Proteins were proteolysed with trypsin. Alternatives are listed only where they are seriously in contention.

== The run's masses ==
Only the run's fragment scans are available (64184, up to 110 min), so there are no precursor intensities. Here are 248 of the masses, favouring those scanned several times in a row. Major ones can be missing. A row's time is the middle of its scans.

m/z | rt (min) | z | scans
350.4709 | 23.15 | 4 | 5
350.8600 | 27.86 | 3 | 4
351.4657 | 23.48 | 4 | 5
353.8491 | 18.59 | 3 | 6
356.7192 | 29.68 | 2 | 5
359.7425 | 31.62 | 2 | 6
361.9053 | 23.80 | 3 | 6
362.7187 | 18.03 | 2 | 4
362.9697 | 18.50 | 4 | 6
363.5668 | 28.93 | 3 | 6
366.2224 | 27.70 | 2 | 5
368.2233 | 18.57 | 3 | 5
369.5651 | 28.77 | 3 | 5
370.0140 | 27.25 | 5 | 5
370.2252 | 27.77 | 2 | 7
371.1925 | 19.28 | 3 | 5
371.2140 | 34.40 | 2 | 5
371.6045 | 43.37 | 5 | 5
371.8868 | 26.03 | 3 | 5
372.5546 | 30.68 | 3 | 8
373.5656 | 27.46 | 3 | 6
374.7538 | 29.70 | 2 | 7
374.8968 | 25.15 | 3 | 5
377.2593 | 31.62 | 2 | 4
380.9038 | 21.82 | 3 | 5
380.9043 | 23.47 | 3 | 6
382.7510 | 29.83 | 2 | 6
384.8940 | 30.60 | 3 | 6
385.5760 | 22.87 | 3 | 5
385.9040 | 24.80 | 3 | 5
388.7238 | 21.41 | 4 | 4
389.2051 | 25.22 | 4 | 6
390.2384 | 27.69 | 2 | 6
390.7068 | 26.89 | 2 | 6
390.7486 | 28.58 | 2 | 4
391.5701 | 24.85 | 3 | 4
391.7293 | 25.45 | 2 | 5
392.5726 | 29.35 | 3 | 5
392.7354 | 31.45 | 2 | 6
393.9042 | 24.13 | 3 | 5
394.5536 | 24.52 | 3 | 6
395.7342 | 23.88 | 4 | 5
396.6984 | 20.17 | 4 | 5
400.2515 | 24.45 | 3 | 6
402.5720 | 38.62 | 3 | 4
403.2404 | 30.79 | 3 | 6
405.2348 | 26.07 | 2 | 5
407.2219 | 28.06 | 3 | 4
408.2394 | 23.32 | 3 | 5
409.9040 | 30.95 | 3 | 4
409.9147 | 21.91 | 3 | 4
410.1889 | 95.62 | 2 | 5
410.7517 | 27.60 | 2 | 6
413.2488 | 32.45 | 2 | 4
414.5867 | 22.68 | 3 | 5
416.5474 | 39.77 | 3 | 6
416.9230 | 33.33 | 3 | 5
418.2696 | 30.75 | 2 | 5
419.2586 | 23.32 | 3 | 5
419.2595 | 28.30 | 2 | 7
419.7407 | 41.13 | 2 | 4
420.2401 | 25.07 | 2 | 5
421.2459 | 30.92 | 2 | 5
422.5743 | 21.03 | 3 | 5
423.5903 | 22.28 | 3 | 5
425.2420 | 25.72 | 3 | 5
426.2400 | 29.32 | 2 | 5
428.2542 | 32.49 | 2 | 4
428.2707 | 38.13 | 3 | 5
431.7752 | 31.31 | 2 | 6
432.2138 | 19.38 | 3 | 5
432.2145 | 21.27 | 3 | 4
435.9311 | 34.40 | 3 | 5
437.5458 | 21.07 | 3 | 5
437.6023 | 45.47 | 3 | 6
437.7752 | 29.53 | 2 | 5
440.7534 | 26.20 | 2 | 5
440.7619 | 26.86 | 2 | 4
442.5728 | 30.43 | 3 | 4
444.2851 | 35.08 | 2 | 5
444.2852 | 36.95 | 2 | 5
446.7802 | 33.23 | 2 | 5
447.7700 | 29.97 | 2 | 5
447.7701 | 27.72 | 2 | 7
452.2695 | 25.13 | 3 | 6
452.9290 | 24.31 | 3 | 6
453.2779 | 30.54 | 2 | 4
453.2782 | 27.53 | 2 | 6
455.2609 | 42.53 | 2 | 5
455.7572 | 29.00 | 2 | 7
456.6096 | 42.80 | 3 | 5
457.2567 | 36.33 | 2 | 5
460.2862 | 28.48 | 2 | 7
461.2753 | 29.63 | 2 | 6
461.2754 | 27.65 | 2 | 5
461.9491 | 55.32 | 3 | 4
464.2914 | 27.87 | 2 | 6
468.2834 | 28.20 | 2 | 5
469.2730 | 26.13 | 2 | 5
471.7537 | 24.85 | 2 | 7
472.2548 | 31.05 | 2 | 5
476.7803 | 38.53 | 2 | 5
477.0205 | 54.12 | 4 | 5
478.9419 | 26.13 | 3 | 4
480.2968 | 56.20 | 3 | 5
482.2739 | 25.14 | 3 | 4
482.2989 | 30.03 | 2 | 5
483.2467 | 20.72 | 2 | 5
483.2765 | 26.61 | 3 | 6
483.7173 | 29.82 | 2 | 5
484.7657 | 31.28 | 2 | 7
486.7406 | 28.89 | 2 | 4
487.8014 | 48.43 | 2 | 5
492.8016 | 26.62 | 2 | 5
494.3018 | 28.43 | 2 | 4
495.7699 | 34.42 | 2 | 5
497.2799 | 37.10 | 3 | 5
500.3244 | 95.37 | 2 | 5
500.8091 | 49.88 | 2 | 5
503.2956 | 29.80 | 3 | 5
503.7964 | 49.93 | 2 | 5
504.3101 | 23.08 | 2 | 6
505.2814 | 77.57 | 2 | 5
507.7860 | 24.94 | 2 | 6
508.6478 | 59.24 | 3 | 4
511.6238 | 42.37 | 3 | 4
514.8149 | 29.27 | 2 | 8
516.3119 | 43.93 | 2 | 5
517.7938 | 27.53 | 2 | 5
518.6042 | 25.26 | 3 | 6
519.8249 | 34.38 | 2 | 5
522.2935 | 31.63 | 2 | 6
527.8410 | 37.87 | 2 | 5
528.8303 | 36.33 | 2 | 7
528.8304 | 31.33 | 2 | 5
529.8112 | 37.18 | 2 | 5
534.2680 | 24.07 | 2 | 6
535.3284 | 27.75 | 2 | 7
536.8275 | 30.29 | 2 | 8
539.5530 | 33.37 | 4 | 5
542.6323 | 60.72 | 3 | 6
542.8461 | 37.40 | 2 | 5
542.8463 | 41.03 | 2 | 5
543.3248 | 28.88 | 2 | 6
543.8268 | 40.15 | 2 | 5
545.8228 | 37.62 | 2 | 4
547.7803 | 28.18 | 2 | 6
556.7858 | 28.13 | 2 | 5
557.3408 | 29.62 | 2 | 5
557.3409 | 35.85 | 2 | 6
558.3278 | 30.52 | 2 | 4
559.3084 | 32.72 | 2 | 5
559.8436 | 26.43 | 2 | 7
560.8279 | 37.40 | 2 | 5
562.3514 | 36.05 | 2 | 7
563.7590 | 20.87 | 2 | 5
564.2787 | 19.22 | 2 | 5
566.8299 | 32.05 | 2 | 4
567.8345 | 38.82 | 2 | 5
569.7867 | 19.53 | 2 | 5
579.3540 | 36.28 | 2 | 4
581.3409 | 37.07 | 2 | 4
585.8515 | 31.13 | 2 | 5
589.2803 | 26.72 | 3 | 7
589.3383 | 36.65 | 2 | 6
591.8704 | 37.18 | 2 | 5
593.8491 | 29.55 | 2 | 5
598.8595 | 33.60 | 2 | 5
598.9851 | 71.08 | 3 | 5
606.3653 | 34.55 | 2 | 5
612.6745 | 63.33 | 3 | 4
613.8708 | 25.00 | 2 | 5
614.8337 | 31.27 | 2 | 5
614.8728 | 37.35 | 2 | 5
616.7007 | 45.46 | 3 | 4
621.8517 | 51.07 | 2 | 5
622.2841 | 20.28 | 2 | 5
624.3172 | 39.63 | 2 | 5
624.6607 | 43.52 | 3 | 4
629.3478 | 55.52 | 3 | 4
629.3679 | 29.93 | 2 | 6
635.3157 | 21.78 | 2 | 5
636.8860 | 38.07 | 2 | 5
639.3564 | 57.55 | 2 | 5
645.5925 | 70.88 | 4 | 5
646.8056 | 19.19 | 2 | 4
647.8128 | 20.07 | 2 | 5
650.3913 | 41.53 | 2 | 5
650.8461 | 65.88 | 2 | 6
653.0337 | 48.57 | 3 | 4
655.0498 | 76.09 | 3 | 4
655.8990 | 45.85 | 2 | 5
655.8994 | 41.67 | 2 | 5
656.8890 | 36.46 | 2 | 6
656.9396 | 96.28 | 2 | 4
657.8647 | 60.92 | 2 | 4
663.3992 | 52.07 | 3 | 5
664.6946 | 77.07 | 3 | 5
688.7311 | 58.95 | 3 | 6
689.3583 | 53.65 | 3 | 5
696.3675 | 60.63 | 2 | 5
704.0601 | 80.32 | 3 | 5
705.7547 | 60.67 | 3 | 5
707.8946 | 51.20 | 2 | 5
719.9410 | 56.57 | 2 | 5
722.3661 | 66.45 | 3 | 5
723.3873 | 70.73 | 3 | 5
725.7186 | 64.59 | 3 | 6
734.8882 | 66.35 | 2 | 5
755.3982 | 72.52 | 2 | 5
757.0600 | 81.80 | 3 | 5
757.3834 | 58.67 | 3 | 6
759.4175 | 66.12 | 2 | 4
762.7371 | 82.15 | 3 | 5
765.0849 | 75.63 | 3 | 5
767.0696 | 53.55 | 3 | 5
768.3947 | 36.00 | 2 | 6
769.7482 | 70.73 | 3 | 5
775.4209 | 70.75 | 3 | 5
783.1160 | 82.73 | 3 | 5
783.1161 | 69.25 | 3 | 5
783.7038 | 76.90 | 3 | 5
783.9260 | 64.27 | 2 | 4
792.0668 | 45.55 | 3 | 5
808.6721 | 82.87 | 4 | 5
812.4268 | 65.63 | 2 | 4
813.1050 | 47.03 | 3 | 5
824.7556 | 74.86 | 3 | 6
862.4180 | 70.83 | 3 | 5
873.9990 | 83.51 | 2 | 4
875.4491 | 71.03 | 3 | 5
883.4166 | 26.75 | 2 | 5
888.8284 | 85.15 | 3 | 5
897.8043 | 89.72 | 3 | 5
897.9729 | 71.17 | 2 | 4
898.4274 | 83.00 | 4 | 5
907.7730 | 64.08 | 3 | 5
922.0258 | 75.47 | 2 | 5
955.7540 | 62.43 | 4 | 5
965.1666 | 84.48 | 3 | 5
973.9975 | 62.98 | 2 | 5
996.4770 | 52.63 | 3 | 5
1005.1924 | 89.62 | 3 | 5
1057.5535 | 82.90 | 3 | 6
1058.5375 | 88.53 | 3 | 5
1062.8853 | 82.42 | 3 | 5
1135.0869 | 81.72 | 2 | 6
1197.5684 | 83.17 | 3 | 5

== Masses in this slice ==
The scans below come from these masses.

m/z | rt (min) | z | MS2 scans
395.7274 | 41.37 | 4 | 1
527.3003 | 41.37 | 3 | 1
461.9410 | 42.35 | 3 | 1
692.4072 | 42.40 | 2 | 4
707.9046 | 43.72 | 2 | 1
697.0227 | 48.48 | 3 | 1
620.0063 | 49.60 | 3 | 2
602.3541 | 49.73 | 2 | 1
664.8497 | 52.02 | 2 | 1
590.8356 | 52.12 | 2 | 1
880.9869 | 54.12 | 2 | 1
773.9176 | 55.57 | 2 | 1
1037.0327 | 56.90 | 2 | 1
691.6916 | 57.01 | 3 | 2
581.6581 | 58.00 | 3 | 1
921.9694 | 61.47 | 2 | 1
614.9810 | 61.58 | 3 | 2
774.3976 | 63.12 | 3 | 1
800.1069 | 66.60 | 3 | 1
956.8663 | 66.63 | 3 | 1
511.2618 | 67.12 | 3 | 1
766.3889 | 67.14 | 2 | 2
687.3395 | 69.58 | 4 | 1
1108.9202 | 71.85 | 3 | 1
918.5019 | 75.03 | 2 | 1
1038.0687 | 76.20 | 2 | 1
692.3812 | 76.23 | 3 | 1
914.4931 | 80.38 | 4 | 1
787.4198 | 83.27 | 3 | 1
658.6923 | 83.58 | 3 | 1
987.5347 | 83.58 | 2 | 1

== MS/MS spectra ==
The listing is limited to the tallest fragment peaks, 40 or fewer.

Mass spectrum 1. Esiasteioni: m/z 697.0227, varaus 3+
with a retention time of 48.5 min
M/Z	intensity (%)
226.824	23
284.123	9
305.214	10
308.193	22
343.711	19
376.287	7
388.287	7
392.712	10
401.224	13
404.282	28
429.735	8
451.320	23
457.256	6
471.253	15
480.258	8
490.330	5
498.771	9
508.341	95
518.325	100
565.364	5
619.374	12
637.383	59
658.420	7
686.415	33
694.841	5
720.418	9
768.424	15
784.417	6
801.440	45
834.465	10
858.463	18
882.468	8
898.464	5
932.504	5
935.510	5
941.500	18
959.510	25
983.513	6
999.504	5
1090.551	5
Possible peptides: {"[TMTpro]-VNPADGTMTNM[Oxidation]EGK[TMTpro]": 0.55, "[TMTpro]-VNPADGTM[Oxidation]TNMEGK[TMTpro]": 0.45}
These differ only in where the modification sits.
Labelled peaks under the best match: 518.325 [b2], 508.341 [y2], 637.383 [y3], 801.440 [b5], 686.415 [b4], 404.282 [b1], 959.510 [b7], 451.320 [y1], 858.463 [b6], 941.500 [b7-H2O], 619.374 [y3-H2O], 834.465 [y5-CH4SO], 305.214 [intact tag], 392.712 [y4++], 284.123 [int. PAD], 720.418 [y4-CH4SO], 658.420 [a4], 376.287 [a1], 784.417 [y4], 898.464 [y5], 1090.551 [b8], 490.330 [a2], 935.510 [y6-CH4SO], 999.504 [y6]

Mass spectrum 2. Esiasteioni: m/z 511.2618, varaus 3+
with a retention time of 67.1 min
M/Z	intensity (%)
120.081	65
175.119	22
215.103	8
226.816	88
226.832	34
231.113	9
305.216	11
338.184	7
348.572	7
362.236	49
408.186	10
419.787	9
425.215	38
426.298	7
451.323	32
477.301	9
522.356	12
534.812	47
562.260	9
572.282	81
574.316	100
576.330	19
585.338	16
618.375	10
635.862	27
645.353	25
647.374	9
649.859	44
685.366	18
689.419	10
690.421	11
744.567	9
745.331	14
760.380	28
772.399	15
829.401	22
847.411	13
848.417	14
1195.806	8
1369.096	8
Possible peptides: {"[TMTpro]-GPDADSLFSYR": 0.99}
Labelled peaks: 574.316 [b3], 572.282 [y4], 120.081 [Imm-F], 362.236 [b1], 425.215 [y3], 760.380 [b5], 645.353 [b4], 175.119 [y1], 829.401 [b6-H2O], 685.366 [y5], 772.399 [y6], 848.417 [b6 isotope], 847.411 [b6], 305.216 [intact tag], 408.186 [y3-NH3], 338.184 [y2]

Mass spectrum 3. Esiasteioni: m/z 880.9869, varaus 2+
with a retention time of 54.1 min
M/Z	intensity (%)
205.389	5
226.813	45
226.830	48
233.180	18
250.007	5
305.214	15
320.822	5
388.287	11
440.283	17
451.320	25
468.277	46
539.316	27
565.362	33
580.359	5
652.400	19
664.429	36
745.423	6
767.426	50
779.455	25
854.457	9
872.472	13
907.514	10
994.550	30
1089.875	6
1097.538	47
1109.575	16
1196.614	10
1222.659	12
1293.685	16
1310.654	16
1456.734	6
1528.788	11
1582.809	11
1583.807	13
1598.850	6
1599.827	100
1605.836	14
Possible peptides: {"[TMTpro]-YALDSQDVNK[TMTpro]": 0.99}
Labelled peaks: 767.426 [b4], 1097.538 [b7], 468.277 [b1], 664.429 [y3], 565.362 [y2], 994.550 [y6], 539.316 [b2], 451.320 [y1], 779.455 [y4], 652.400 [b3], 440.283 [a1], 1109.575 [y7], 1310.654 [b9], 1293.685 [y9], 305.214 [intact tag], 872.472 [precursor-NH3++], 1222.659 [y8], 1196.614 [b8], 907.514 [y5], 854.457 [b5]

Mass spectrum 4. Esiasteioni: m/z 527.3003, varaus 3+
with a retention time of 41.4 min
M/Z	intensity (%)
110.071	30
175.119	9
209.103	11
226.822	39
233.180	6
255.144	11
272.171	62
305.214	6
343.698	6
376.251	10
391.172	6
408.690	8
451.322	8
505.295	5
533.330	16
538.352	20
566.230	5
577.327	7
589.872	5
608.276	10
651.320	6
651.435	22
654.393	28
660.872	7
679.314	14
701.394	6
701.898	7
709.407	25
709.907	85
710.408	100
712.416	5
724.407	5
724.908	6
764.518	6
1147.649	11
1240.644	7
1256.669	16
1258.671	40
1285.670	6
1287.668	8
Possible peptides: {"AHGGENIHIISK[TMTpro]": 0.99}
Labelled peaks: 110.071 [Imm-H], 651.435 [y3], 538.352 [y2], 679.314 [b7], 209.103 [b2], 451.322 [y1], 408.690 [b8++], 305.214 [intact tag], 651.320 [a7], 764.518 [y4], 566.230 [b6]

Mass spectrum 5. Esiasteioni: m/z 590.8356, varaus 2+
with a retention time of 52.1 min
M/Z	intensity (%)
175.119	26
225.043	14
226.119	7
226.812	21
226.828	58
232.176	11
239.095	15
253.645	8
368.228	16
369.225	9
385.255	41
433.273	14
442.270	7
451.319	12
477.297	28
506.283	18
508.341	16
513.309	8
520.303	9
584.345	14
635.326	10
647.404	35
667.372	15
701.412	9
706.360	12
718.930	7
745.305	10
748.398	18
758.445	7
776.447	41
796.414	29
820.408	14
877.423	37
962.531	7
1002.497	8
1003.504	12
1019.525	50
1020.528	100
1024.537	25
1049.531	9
Possible peptides: {"[TMTpro]-QSFEPLR": 0.95}
Labelled peaks: 385.255 [y3], 796.414 [b4], 175.119 [y1], 748.398 [y6], 368.228 [y3-NH3], 667.372 [b3], 433.273 [b1], 520.303 [b2]

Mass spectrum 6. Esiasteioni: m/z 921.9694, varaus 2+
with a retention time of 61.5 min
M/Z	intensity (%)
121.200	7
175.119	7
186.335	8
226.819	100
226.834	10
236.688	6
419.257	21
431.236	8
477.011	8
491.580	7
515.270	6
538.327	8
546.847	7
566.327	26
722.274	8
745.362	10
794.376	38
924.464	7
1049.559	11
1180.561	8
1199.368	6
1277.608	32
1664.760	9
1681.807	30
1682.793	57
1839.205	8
Possible peptides: {"[TMTpro]-NFPGTLDYAEQQR": 0.99}
Labelled peaks: 794.376 [y6], 1277.608 [y11], 566.327 [b2], 419.257 [b1], 1049.559 [b7], 538.327 [a2], 1180.561 [y10], 431.236 [y3], 175.119 [y1]

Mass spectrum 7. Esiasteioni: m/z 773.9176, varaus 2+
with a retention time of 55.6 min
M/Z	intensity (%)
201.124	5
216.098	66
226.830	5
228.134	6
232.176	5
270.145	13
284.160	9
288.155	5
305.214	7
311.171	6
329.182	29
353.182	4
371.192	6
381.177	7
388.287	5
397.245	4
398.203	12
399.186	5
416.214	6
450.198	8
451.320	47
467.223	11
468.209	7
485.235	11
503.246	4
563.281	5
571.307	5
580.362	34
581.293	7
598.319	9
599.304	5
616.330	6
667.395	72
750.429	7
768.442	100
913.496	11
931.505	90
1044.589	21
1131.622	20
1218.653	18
Possible peptides: {"TNLSSLYTSEK[TMTpro]": 0.99}
Labelled peaks: 768.442 [y4], 931.505 [y5], 667.395 [y3], 216.098 [b2], 451.320 [y1], 580.362 [y2], 329.182 [b3], 1044.589 [y6], 1131.622 [y7], 1218.653 [y8], 270.145 [int. LSS-H2O], 398.203 [b4-H2O], 485.235 [b5-H2O], 913.496 [y5-H2O], 598.319 [b6-H2O], 305.214 [intact tag], 750.429 [y4-H2O], 311.171 [b3-H2O], 416.214 [b4], 228.134 [int. NL], 616.330 [b6], 399.186 [b4-NH3], 288.155 [int. LSS], 599.304 [b6-NH3], 201.124 [int. LS], 503.246 [b5]

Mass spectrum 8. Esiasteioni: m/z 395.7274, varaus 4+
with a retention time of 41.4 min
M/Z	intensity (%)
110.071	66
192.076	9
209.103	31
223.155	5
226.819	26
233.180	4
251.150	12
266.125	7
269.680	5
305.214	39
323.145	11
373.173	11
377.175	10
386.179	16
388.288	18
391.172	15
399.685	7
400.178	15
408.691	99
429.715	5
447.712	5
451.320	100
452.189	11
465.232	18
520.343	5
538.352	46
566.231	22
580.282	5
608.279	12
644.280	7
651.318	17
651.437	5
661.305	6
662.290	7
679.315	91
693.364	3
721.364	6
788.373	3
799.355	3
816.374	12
Same neutral mass as scan 4, at another charge and at about the same time. The peaks in common include that scan's b2, b6, b7, b8++, y1, y2 and y3.
Possible peptides: {"AHGGENIHIISK[TMTpro]": 0.99}
Labelled peaks: 451.320 [y1], 408.691 [b8++], 679.315 [b7], 110.071 [Imm-H], 538.352 [y2], 305.214 [intact tag], 209.103 [b2], 566.231 [b6], 465.232 [b9++], 651.318 [a7], 400.178 [b8-NH3++], 251.150 [int. IH], 816.374 [b8], 323.145 [b4], 452.189 [b5], 662.290 [b7-NH3], 399.685 [b8-H2O++], 266.125 [b3], 661.305 [b7-H2O], 223.155 [int. IH-CO], 520.343 [y2-H2O], 269.680 [y2++], 651.437 [y3], 799.355 [b8-NH3]

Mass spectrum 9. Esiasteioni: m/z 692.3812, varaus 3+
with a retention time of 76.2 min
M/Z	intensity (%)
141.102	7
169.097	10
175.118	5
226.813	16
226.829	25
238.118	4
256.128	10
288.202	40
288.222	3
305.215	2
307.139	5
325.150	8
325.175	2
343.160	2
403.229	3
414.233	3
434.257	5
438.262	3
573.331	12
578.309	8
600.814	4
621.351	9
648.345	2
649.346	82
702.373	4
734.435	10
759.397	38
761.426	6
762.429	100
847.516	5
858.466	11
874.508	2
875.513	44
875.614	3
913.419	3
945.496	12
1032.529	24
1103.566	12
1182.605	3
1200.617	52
Possible peptides: {"[TMTpro]-ESGALLPASSVGEGLDLR": 0.99}
Labelled peaks: 762.429 [b5], 649.346 [b4], 1200.617 [y12], 875.513 [b6], 288.202 [y2], 759.397 [y7], 1032.529 [y10], 1103.566 [y11], 573.331 [y5], 945.496 [y9], 858.466 [y8], 256.128 [int. PAS], 734.435 [a5], 169.097 [int. PA], 621.351 [a4], 578.309 [b3], 141.102 [int. PA-CO], 434.257 [b1], 175.118 [y1], 847.516 [a6], 702.373 [y6], 238.118 [int. PAS-H2O], 600.814 [y12++], 403.229 [y3], 1182.605 [y12-H2O], 305.215 [intact tag], 343.160 [int. PASS], 648.345 [y13-H2O++]

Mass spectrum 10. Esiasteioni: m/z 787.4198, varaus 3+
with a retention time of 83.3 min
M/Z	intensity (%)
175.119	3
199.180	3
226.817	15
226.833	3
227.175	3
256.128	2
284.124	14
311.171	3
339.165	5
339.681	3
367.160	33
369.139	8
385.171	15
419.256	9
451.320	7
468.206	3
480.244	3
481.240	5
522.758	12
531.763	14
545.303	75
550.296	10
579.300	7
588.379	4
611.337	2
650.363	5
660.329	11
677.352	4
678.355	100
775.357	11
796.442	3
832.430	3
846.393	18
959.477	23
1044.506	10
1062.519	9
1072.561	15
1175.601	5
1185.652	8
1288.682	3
Possible peptides: {"[TMTpro]-NMQPGETLLIIADDPATTR": 0.99}
Labelled peaks: 678.355 [b3], 545.303 [y5], 959.477 [y9], 846.393 [y8], 385.171 [int. PGET], 1072.561 [y10], 284.124 [int. PGE], 775.357 [y7], 660.329 [y6], 1044.506 [b7-H2O], 550.296 [b2], 419.256 [b1], 1062.519 [b7], 1185.652 [y11], 650.363 [a3], 1175.601 [b8], 1288.682 [b9], 199.180 [int. LL-CO], 480.244 [y9++], 175.119 [y1], 832.430 [b5], 227.175 [int. LL], 611.337 [int. PGETLL]

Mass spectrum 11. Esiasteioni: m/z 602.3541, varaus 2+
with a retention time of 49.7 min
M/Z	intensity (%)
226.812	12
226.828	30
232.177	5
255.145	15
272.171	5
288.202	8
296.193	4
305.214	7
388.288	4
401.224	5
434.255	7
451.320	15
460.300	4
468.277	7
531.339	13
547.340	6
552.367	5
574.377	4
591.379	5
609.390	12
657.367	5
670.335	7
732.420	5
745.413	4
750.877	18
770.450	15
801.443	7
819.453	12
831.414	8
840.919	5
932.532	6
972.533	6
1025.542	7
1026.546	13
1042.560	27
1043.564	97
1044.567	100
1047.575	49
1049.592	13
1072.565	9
Possible peptides: {"[TMTpro]-ELGQSLPR": 0.90}
Labelled peaks: 255.145 [y2-NH3], 770.450 [y7], 819.453 [b5], 305.214 [intact tag], 434.255 [b1], 801.443 [b5-H2O], 932.532 [b6], 547.340 [b2], 657.367 [y6], 732.420 [b4], 272.171 [y2]

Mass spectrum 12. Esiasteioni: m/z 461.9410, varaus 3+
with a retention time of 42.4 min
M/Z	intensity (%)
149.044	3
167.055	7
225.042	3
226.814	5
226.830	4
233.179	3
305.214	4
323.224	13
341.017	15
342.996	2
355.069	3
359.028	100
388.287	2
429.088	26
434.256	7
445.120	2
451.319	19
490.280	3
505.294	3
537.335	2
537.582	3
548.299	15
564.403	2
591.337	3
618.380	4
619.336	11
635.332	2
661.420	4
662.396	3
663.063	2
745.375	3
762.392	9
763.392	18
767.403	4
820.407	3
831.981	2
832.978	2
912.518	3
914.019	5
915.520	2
Possible peptides: {"[TMTpro]-ENASNIK[TMTpro]": 0.80, "none of these": 0.20}
Labelled peaks: 451.319 [y1], 548.299 [b2], 619.336 [b3], 434.256 [b1], 661.420 [y3-NH3], 305.214 [intact tag], 820.407 [b5], 591.337 [a3], 564.403 [y2]

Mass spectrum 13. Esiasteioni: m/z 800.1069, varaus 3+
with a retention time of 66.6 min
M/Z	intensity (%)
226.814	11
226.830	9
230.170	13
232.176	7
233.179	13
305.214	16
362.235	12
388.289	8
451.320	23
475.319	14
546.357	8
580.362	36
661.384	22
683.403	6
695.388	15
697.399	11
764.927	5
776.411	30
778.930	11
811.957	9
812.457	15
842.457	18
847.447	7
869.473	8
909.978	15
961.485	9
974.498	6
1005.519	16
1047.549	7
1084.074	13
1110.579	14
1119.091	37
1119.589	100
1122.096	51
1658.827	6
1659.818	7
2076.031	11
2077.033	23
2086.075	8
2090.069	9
Possible peptides: {"[TMTpro]-GLADDANK[TMTpro]YFDEK[TMTpro]": 0.99}
Labelled peaks: 580.362 [y2], 776.411 [b5], 451.320 [y1], 661.384 [b4], 842.457 [y4], 305.214 [intact tag], 1005.519 [y5], 909.978 [b11++], 812.457 [y8++ isotope], 695.388 [y3], 475.319 [b2], 362.235 [b1], 778.930 [b9++], 697.399 [b8++], 811.957 [y8++], 961.485 [b7], 869.473 [y9++], 546.357 [b3], 847.447 [b6], 974.498 [b12++]

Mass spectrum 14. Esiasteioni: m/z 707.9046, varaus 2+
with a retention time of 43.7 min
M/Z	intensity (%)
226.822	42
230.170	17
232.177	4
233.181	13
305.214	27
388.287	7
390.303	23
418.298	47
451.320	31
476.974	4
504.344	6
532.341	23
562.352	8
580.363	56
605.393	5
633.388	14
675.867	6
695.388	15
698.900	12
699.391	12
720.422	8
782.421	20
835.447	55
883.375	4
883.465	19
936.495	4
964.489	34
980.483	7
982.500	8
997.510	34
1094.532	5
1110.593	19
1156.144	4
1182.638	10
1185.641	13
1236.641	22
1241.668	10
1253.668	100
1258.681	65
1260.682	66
Possible peptides: {"[TMTpro]-LNTSDEK[TMTpro]": 0.99}
Labelled peaks: 580.363 [y2], 835.447 [b5], 418.298 [b1], 964.489 [b6], 997.510 [y6], 451.320 [y1], 305.214 [intact tag], 532.341 [b2], 390.303 [a1], 782.421 [y4], 883.465 [y5], 695.388 [y3], 633.388 [b3], 699.391 [precursor-NH3++], 698.900 [precursor-H2O++], 720.422 [b4], 562.352 [y2-H2O], 980.483 [y6-NH3], 504.344 [a2], 605.393 [a3], 936.495 [a6]

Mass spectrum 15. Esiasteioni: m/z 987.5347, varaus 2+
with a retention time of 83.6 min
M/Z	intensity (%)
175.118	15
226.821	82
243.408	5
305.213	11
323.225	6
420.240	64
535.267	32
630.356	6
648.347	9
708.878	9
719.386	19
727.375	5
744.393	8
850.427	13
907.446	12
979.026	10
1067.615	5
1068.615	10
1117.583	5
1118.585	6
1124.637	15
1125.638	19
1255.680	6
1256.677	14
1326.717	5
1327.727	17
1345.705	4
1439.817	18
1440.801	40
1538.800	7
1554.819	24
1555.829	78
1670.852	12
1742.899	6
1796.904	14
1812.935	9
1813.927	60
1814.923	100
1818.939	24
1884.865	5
Possible peptides: {"[TMTpro]-DDIAMGPLINAAALER": 0.99}
Labelled peaks: 420.240 [b1], 535.267 [b2], 1554.819 [y15], 1125.638 [y11 isotope], 719.386 [b4], 1439.817 [y14], 1124.637 [y11], 175.118 [y1], 850.427 [b5], 907.446 [b6], 305.213 [intact tag], 979.026 [precursor-NH3++], 648.347 [b3], 744.393 [y7], 630.356 [y6], 1255.680 [y12], 1118.585 [b8 isotope], 1067.615 [y10], 1117.583 [b8], 1326.717 [y13], 727.375 [y7-NH3]

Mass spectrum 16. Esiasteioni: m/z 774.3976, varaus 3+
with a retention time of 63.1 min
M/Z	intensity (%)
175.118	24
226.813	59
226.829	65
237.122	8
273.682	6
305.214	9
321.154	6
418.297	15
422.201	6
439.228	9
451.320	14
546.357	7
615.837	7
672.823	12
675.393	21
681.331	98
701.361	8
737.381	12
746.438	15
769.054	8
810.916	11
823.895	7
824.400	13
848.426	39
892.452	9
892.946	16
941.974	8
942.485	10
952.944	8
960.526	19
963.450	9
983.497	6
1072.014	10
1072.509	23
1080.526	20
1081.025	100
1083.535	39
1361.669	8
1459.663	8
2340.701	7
Possible peptides: {"[TMTpro]-IQEAVDNRQDFYVTYR": 0.99}
Labelled peaks: 681.331 [y10++], 848.426 [y6], 175.118 [y1], 675.393 [b3], 960.526 [b6], 892.946 [b12++ isotope], 418.297 [b1], 746.438 [b4], 824.400 [y13++ isotope], 737.381 [b10++], 672.823 [y10-NH3++], 810.916 [b11++], 892.452 [b12++], 305.214 [intact tag], 439.228 [y3], 963.450 [y7], 1459.663 [y11-NH3], 941.974 [b13++], 1361.669 [y10], 701.361 [y5], 823.895 [y13++], 615.837 [b8++], 546.357 [b2], 422.201 [y3-NH3], 983.497 [b14-H2O++], 321.154 [y2-NH3]

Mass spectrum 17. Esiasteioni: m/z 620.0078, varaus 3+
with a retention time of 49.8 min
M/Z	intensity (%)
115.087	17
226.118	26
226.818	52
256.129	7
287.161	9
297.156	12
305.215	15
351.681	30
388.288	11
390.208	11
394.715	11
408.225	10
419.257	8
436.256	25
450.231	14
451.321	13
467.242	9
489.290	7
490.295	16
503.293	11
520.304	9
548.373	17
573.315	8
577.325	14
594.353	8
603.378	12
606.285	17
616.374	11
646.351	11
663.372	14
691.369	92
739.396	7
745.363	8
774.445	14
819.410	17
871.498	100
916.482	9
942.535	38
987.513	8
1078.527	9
Possible peptides: {"[TMTpro]-NTGNPQAPGTLIGASR": 0.99}
Labelled peaks: 871.498 [y9], 691.369 [b4], 942.535 [y10], 226.118 [int. PQ], 436.256 [y9++], 305.215 [intact tag], 663.372 [a4], 774.445 [y8], 577.325 [b3], 297.156 [int. PQA], 390.208 [y4], 616.374 [y6], 503.293 [y5], 916.482 [b6], 520.304 [b2], 419.257 [b1], 987.513 [b7], 256.129 [int. PGT]

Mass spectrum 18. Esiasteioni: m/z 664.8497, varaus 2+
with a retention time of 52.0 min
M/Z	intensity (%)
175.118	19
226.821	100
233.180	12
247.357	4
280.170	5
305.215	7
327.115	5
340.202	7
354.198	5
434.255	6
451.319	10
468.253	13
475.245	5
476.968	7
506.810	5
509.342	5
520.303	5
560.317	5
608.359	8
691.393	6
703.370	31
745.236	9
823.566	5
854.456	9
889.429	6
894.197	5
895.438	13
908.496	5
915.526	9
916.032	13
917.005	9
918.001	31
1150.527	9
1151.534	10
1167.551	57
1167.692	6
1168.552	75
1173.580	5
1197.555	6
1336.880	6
Possible peptides: {"[TMTpro]-EGVTYWNR": 0.55, "none of these": 0.45}
Labelled peaks: 175.118 [y1], 895.438 [y7], 854.456 [b5], 305.215 [intact tag], 691.393 [b4], 434.255 [b1], 475.245 [y3]

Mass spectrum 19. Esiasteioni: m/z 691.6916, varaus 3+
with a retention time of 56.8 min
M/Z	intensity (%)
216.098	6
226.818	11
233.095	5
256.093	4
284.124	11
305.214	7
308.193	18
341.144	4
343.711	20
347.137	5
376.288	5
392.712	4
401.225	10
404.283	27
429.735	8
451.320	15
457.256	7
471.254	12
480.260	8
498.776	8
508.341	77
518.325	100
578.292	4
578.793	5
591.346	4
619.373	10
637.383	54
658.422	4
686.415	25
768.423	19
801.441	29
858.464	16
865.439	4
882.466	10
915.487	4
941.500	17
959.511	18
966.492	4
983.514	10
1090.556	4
Possible peptides: {"[TMTpro]-VNPADGTMTNMEGK[TMTpro]": 0.99}
Labelled peaks: 518.325 [b2], 508.341 [y2], 637.383 [y3], 801.441 [b5], 404.283 [b1], 686.415 [b4], 768.423 [y4], 959.511 [b7], 941.500 [b7-H2O], 858.464 [b6], 451.320 [y1], 284.124 [int. PAD], 882.466 [y5], 619.373 [y3-H2O], 983.514 [y6], 305.214 [intact tag], 216.098 [int. TN], 233.095 [int. TM], 347.137 [int. MTN], 376.288 [a1], 658.422 [a4], 966.492 [y6-NH3], 865.439 [y5-NH3], 1090.556 [b8], 341.144 [int. PADG]

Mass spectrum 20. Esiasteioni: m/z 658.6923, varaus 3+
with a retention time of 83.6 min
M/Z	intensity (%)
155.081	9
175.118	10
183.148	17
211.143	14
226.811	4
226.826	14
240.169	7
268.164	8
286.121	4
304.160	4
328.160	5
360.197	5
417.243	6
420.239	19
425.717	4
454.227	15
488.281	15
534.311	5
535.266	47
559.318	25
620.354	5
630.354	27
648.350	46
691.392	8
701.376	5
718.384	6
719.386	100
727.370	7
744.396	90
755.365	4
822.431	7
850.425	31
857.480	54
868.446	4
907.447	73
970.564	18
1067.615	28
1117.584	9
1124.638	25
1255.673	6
The same neutral mass as scan 15, at another charge and at about the same time. Recurring here: that scan's b6, b8, y1, y6, y7, y10, y11 and y12.
Possible peptides: {"[TMTpro]-DDIAMGPLINAAALER": 0.99}
Labelled peaks: 719.386 [b4], 744.396 [y7], 907.447 [b6], 857.480 [y8], 535.266 [b2], 648.350 [b3], 850.425 [b5], 1067.615 [y10], 630.354 [y6], 559.318 [y5], 1124.638 [y11], 420.239 [b1], 970.564 [y9], 183.148 [int. PL-CO], 488.281 [y4], 211.143 [int. PL], 175.118 [y1], 155.081 [int. GP], 1117.584 [b8], 268.164 [int. GPL], 691.392 [a4], 727.370 [y7-NH3], 822.431 [a5], 417.243 [y3], 1255.673 [y12], 534.311 [y10++], 701.376 [b4-H2O], 620.354 [a3], 328.160 [int. NAAA], 304.160 [y2], 286.121 [int. MGP]

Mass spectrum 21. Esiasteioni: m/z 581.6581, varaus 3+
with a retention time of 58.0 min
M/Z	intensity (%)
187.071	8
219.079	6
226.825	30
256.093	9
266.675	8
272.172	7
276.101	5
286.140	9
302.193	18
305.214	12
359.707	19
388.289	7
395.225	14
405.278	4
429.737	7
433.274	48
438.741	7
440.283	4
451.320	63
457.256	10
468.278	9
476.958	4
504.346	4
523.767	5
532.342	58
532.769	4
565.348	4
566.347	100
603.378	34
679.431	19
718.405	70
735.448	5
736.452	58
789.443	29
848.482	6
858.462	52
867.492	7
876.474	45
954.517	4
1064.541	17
Possible peptides: {"[TMTpro]-QVADASMGLDK[TMTpro]": 0.99}
Labelled peaks: 566.347 [y2], 718.405 [b4], 451.320 [y1], 532.342 [b2], 736.452 [y4], 858.462 [b6-H2O], 433.274 [b1], 876.474 [b6], 603.378 [b3], 789.443 [b5], 679.431 [y3], 1064.541 [b8], 305.214 [intact tag], 286.140 [int. VAD], 187.071 [int. AD], 867.492 [y5], 848.482 [a6], 219.079 [int. SM], 276.101 [int. SMG], 504.346 [a2], 405.278 [a1], 954.517 [y6]

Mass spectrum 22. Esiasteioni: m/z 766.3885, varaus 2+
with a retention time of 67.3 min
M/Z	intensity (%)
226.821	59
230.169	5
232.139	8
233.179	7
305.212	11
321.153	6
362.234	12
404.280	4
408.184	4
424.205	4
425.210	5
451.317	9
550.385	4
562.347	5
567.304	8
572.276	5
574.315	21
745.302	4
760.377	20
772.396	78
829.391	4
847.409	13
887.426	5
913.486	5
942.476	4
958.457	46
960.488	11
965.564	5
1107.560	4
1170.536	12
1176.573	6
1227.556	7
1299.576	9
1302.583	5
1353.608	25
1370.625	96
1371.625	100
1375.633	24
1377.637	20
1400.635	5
Same neutral mass as scan 2, at another charge and at about the same time. The peaks in common include that scan's b1, b3, b5, b6, y3, y4 and y6.
Possible peptides: {"[TMTpro]-GPDADSLFSYR": 0.99}
Labelled peaks: 772.396 [y6], 958.457 [y8], 574.315 [b3], 760.377 [b5], 847.409 [b6], 362.234 [b1], 1170.536 [y10], 305.212 [intact tag], 960.488 [b7], 321.153 [y2-NH3], 1176.573 [b9-H2O], 425.210 [y3], 572.276 [y4], 887.426 [y7], 829.391 [b6-H2O], 942.476 [b7-H2O], 408.184 [y3-NH3], 1107.560 [b8]

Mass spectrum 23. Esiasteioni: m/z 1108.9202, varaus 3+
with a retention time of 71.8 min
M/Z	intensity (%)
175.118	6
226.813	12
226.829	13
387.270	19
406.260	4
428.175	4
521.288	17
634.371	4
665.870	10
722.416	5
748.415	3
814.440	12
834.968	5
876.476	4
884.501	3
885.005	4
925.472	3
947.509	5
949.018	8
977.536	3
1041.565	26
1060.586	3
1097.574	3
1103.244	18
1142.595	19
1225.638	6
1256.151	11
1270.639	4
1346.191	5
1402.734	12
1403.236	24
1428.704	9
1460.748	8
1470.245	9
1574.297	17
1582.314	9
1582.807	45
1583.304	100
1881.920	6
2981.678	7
Possible peptides: {"[TMTpro]-TDINQALNRLPQVEGTGGDVQPSQDLVR": 0.99}
Labelled peaks: 1041.565 [y9], 1403.236 [b24-H2O++], 387.270 [y3], 1142.595 [b19++], 1103.244 [precursor-NH3+++], 521.288 [b2], 814.440 [y7], 1402.734 [y26++], 1256.151 [b21++], 665.870 [b9++], 1428.704 [y14], 1460.748 [b25-H2O++], 949.018 [b14++], 175.118 [y1], 1881.920 [y18], 722.416 [b10++], 834.968 [b12++], 947.509 [b6], 1346.191 [y25++], 885.005 [b13++ isotope], 428.175 [int. PSQD], 876.476 [b5], 406.260 [b1], 1270.639 [y12], 634.371 [b3], 1060.586 [b7], 748.415 [b4], 925.472 [y8-NH3], 977.536 [b15++], 884.501 [b13++]

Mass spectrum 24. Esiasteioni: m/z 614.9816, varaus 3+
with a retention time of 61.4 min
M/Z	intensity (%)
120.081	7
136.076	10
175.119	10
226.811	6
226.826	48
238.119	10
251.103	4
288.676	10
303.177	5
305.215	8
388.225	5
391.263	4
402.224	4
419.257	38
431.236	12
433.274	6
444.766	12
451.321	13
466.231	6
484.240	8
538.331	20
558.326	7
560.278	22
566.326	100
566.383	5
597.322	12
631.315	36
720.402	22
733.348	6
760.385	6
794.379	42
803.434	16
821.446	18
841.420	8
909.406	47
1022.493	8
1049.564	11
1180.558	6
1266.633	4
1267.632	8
Same neutral mass as scan 6, in a different charge state and at about the same time. Shared peaks include scan 6's b1, b2, b7, y1, y3, y6 and y10.
Possible peptides: {"[TMTpro]-NFPGTLDYAEQQR": 0.99}
Labelled peaks: 566.326 [b2], 909.406 [y7], 794.379 [y6], 419.257 [b1], 631.315 [y5], 560.278 [y4], 720.402 [b4], 538.331 [a2], 821.446 [b5], 803.434 [b5-H2O], 431.236 [y3], 1049.564 [b7], 136.076 [Imm-Y], 175.119 [y1], 305.215 [intact tag], 484.240 [int. PGTLD], 1022.493 [y8], 120.081 [Imm-F], 1180.558 [y10], 303.177 [y2], 1266.633 [b9-NH3], 391.263 [a1]

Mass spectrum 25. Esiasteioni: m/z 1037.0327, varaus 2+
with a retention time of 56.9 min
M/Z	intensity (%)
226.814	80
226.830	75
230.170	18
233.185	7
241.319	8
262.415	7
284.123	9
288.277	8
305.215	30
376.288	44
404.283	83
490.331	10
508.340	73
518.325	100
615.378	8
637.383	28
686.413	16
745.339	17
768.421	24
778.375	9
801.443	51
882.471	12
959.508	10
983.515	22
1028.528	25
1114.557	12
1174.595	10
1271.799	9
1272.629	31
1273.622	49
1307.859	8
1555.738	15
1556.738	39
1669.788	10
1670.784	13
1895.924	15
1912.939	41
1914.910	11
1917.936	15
Same neutral mass as scan 19, in a different charge state and at about the same time. Recurring here: scan 19's b4, b5, b7, y2, y3, y4, y5 and y6.
Possible peptides: {"[TMTpro]-VNPADGTMTNMEGK[TMTpro]": 0.99}
Labelled peaks: 518.325 [b2], 404.283 [b1], 508.340 [y2], 801.443 [b5], 376.288 [a1], 1272.629 [y9], 305.215 [intact tag], 637.383 [y3], 1028.528 [precursor-NH3++], 768.421 [y4], 983.515 [y6], 686.413 [b4], 1555.738 [y12], 1670.784 [y13 isotope], 882.471 [y5], 1114.557 [y7], 490.331 [a2], 959.508 [b7], 1669.788 [y13], 284.123 [int. PAD], 778.375 [y12++], 615.378 [b3]

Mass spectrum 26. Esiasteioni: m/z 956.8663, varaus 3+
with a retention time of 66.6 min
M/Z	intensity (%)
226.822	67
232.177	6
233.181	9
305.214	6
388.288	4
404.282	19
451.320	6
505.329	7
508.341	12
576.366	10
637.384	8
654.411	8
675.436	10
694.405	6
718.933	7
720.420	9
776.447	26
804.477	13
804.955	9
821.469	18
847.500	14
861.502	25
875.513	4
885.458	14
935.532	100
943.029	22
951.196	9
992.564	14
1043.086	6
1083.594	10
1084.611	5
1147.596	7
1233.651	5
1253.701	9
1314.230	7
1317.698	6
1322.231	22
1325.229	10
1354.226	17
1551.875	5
Possible peptides: {"[TMTpro]-VTAVEAK[TMTpro]EDGIYVTM[Oxidation]EGK[TMTpro]": 0.99}
Labelled peaks: 935.532 [precursor-CH4SO+++], 776.447 [b9++], 861.502 [b11++], 943.029 [b12++], 404.282 [b1], 821.469 [y5-CH4SO], 992.564 [b13++], 885.458 [y5], 804.477 [b5], 508.341 [y2], 576.366 [b3], 675.436 [b4], 1083.594 [y7-CH4SO], 951.196 [precursor-NH3+++], 720.420 [y4-CH4SO], 804.955 [b10++], 1253.701 [y9-CH4SO], 637.384 [y3], 654.411 [b7++], 718.933 [b8++], 1147.596 [y7], 505.329 [b2], 451.320 [y1], 1043.086 [b14++], 1317.698 [y9], 305.214 [intact tag], 1551.875 [b9], 875.513 [b6]

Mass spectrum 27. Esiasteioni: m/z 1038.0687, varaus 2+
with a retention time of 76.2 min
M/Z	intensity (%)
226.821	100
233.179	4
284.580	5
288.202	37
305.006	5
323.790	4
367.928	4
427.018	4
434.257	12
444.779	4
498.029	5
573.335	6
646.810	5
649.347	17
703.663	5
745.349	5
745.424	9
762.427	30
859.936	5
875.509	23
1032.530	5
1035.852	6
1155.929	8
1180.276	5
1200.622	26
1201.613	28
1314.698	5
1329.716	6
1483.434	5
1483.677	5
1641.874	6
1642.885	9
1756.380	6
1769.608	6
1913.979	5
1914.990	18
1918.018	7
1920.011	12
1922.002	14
The same neutral mass as scan 9, in a different charge state and at about the same time. Shared peaks include scan 9's b1, b4, b5, b6, y2, y5, y10 and y12.
Possible peptides: {"[TMTpro]-ESGALLPASSVGEGLDLR": 0.90}
Labelled peaks: 288.202 [y2], 762.427 [b5], 1200.622 [y12], 875.509 [b6], 649.347 [b4], 434.257 [b1], 1642.885 [y17 isotope], 1641.874 [y17], 573.335 [y5], 1032.530 [y10]

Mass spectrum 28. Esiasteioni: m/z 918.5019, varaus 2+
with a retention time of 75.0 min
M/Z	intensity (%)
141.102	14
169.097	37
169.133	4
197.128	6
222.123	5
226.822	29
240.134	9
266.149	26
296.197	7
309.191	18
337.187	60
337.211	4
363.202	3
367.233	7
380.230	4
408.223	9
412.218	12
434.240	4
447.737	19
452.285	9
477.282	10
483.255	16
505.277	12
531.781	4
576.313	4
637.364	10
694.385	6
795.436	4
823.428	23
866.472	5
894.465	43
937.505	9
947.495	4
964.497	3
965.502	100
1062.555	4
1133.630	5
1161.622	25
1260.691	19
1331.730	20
Possible peptides: no reliable match

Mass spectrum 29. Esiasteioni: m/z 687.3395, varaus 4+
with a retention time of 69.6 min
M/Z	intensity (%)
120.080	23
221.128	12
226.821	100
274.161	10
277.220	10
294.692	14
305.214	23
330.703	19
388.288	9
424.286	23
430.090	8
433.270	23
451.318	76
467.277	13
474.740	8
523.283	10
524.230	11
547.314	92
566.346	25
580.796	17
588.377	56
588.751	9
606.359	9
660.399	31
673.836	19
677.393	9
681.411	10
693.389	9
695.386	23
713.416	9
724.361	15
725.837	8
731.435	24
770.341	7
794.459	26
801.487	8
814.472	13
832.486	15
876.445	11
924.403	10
Possible peptides: not identified

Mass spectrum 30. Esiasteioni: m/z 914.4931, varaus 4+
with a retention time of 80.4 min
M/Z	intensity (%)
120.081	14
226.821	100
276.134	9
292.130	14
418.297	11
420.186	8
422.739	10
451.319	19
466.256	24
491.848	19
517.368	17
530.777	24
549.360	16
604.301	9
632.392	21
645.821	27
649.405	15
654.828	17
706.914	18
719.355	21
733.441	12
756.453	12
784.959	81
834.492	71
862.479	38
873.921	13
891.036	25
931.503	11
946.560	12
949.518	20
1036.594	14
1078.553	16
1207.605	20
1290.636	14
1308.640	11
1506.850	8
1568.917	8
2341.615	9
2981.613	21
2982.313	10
Possible peptides: {"[TMTpro]-IVDTESEETFQYQIVGVDEADVK[TMTpro]K[TMTpro]": 0.99}
Labelled peaks: 784.959 [y9++], 834.492 [y10++], 862.479 [b5], 891.036 [y11++], 632.392 [b3], 949.518 [b6], 1207.605 [b8], 451.319 [y1], 491.848 [y3++], 706.914 [y7++], 517.368 [b2], 1078.553 [b7], 549.360 [y4++], 649.405 [y6++], 120.081 [Imm-F], 1290.636 [b9-H2O], 292.130 [int. QY], 1036.594 [y13++], 733.441 [b4], 756.453 [y8++], 946.560 [y12-NH3++], 1308.640 [b9], 931.503 [b6-H2O], 418.297 [b1], 276.134 [int. FQ], 420.186 [int. QYQ], 1568.917 [y9]

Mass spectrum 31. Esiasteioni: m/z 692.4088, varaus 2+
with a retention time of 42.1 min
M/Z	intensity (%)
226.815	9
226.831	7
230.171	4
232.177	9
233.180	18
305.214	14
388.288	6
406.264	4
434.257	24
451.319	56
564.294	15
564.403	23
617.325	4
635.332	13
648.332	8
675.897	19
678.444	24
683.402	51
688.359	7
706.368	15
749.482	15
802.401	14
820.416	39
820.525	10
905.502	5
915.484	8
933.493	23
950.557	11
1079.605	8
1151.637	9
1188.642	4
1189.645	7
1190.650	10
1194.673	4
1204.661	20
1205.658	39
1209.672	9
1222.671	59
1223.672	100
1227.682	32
Possible peptides: {"[TMTpro]-ENSANIK[TMTpro]": 0.55, "[TMTpro]-ENASNIK[TMTpro]": 0.10, "none of these": 0.35}
These differ by one swap of neighbours.
Labelled peaks under the best match: 451.319 [y1], 683.402 [precursor-H2O++], 820.416 [b5], 678.444 [y3], 434.257 [b1], 933.493 [b6], 564.403 [y2], 749.482 [y4], 706.368 [b4], 305.214 [intact tag], 802.401 [b5-H2O], 635.332 [b3], 950.557 [y6], 915.484 [b6-H2O], 688.359 [b4-H2O], 905.502 [a6], 617.325 [b3-H2O], 406.264 [a1]

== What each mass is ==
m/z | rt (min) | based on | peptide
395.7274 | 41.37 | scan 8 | AHGGENIHIISK[TMTpro]
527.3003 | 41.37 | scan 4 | AHGGENIHIISK[TMTpro]
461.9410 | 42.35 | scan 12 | [TMTpro]-ENASNIK[TMTpro] (uncertain)
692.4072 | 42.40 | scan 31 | [TMTpro]-ENSANIK[TMTpro] (uncertain)
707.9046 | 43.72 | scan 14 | [TMTpro]-LNTSDEK[TMTpro]
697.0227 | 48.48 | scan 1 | [TMTpro]-VNPADGTMTNM[Oxidation]EGK[TMTpro] (site uncertain)
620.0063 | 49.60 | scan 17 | [TMTpro]-NTGNPQAPGTLIGASR
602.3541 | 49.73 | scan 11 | [TMTpro]-ELGQSLPR
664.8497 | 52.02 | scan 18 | [TMTpro]-EGVTYWNR (uncertain)
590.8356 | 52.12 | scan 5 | [TMTpro]-QSFEPLR
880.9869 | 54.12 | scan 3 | [TMTpro]-YALDSQDVNK[TMTpro]
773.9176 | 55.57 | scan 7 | TNLSSLYTSEK[TMTpro]
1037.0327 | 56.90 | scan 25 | [TMTpro]-VNPADGTMTNMEGK[TMTpro]
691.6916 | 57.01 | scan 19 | [TMTpro]-VNPADGTMTNMEGK[TMTpro]
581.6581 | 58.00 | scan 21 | [TMTpro]-QVADASMGLDK[TMTpro]
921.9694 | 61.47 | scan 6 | [TMTpro]-NFPGTLDYAEQQR
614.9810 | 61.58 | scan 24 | [TMTpro]-NFPGTLDYAEQQR
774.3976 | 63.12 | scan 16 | [TMTpro]-IQEAVDNRQDFYVTYR
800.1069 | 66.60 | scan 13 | [TMTpro]-GLADDANK[TMTpro]YFDEK[TMTpro]
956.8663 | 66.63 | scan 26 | [TMTpro]-VTAVEAK[TMTpro]EDGIYVTM[Oxidation]EGK[TMTpro]
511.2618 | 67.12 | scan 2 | [TMTpro]-GPDADSLFSYR
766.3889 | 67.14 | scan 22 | [TMTpro]-GPDADSLFSYR
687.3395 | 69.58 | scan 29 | unlabelled
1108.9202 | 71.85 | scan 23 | [TMTpro]-TDINQALNRLPQVEGTGGDVQPSQDLVR
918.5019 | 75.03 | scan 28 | unlabelled
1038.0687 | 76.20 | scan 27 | [TMTpro]-ESGALLPASSVGEGLDLR
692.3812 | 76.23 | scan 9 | [TMTpro]-ESGALLPASSVGEGLDLR
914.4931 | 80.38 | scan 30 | [TMTpro]-IVDTESEETFQYQIVGVDEADVK[TMTpro]K[TMTpro]
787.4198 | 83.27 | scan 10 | [TMTpro]-NMQPGETLLIIADDPATTR
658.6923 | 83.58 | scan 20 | [TMTpro]-DDIAMGPLINAAALER
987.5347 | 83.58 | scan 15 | [TMTpro]-DDIAMGPLINAAALER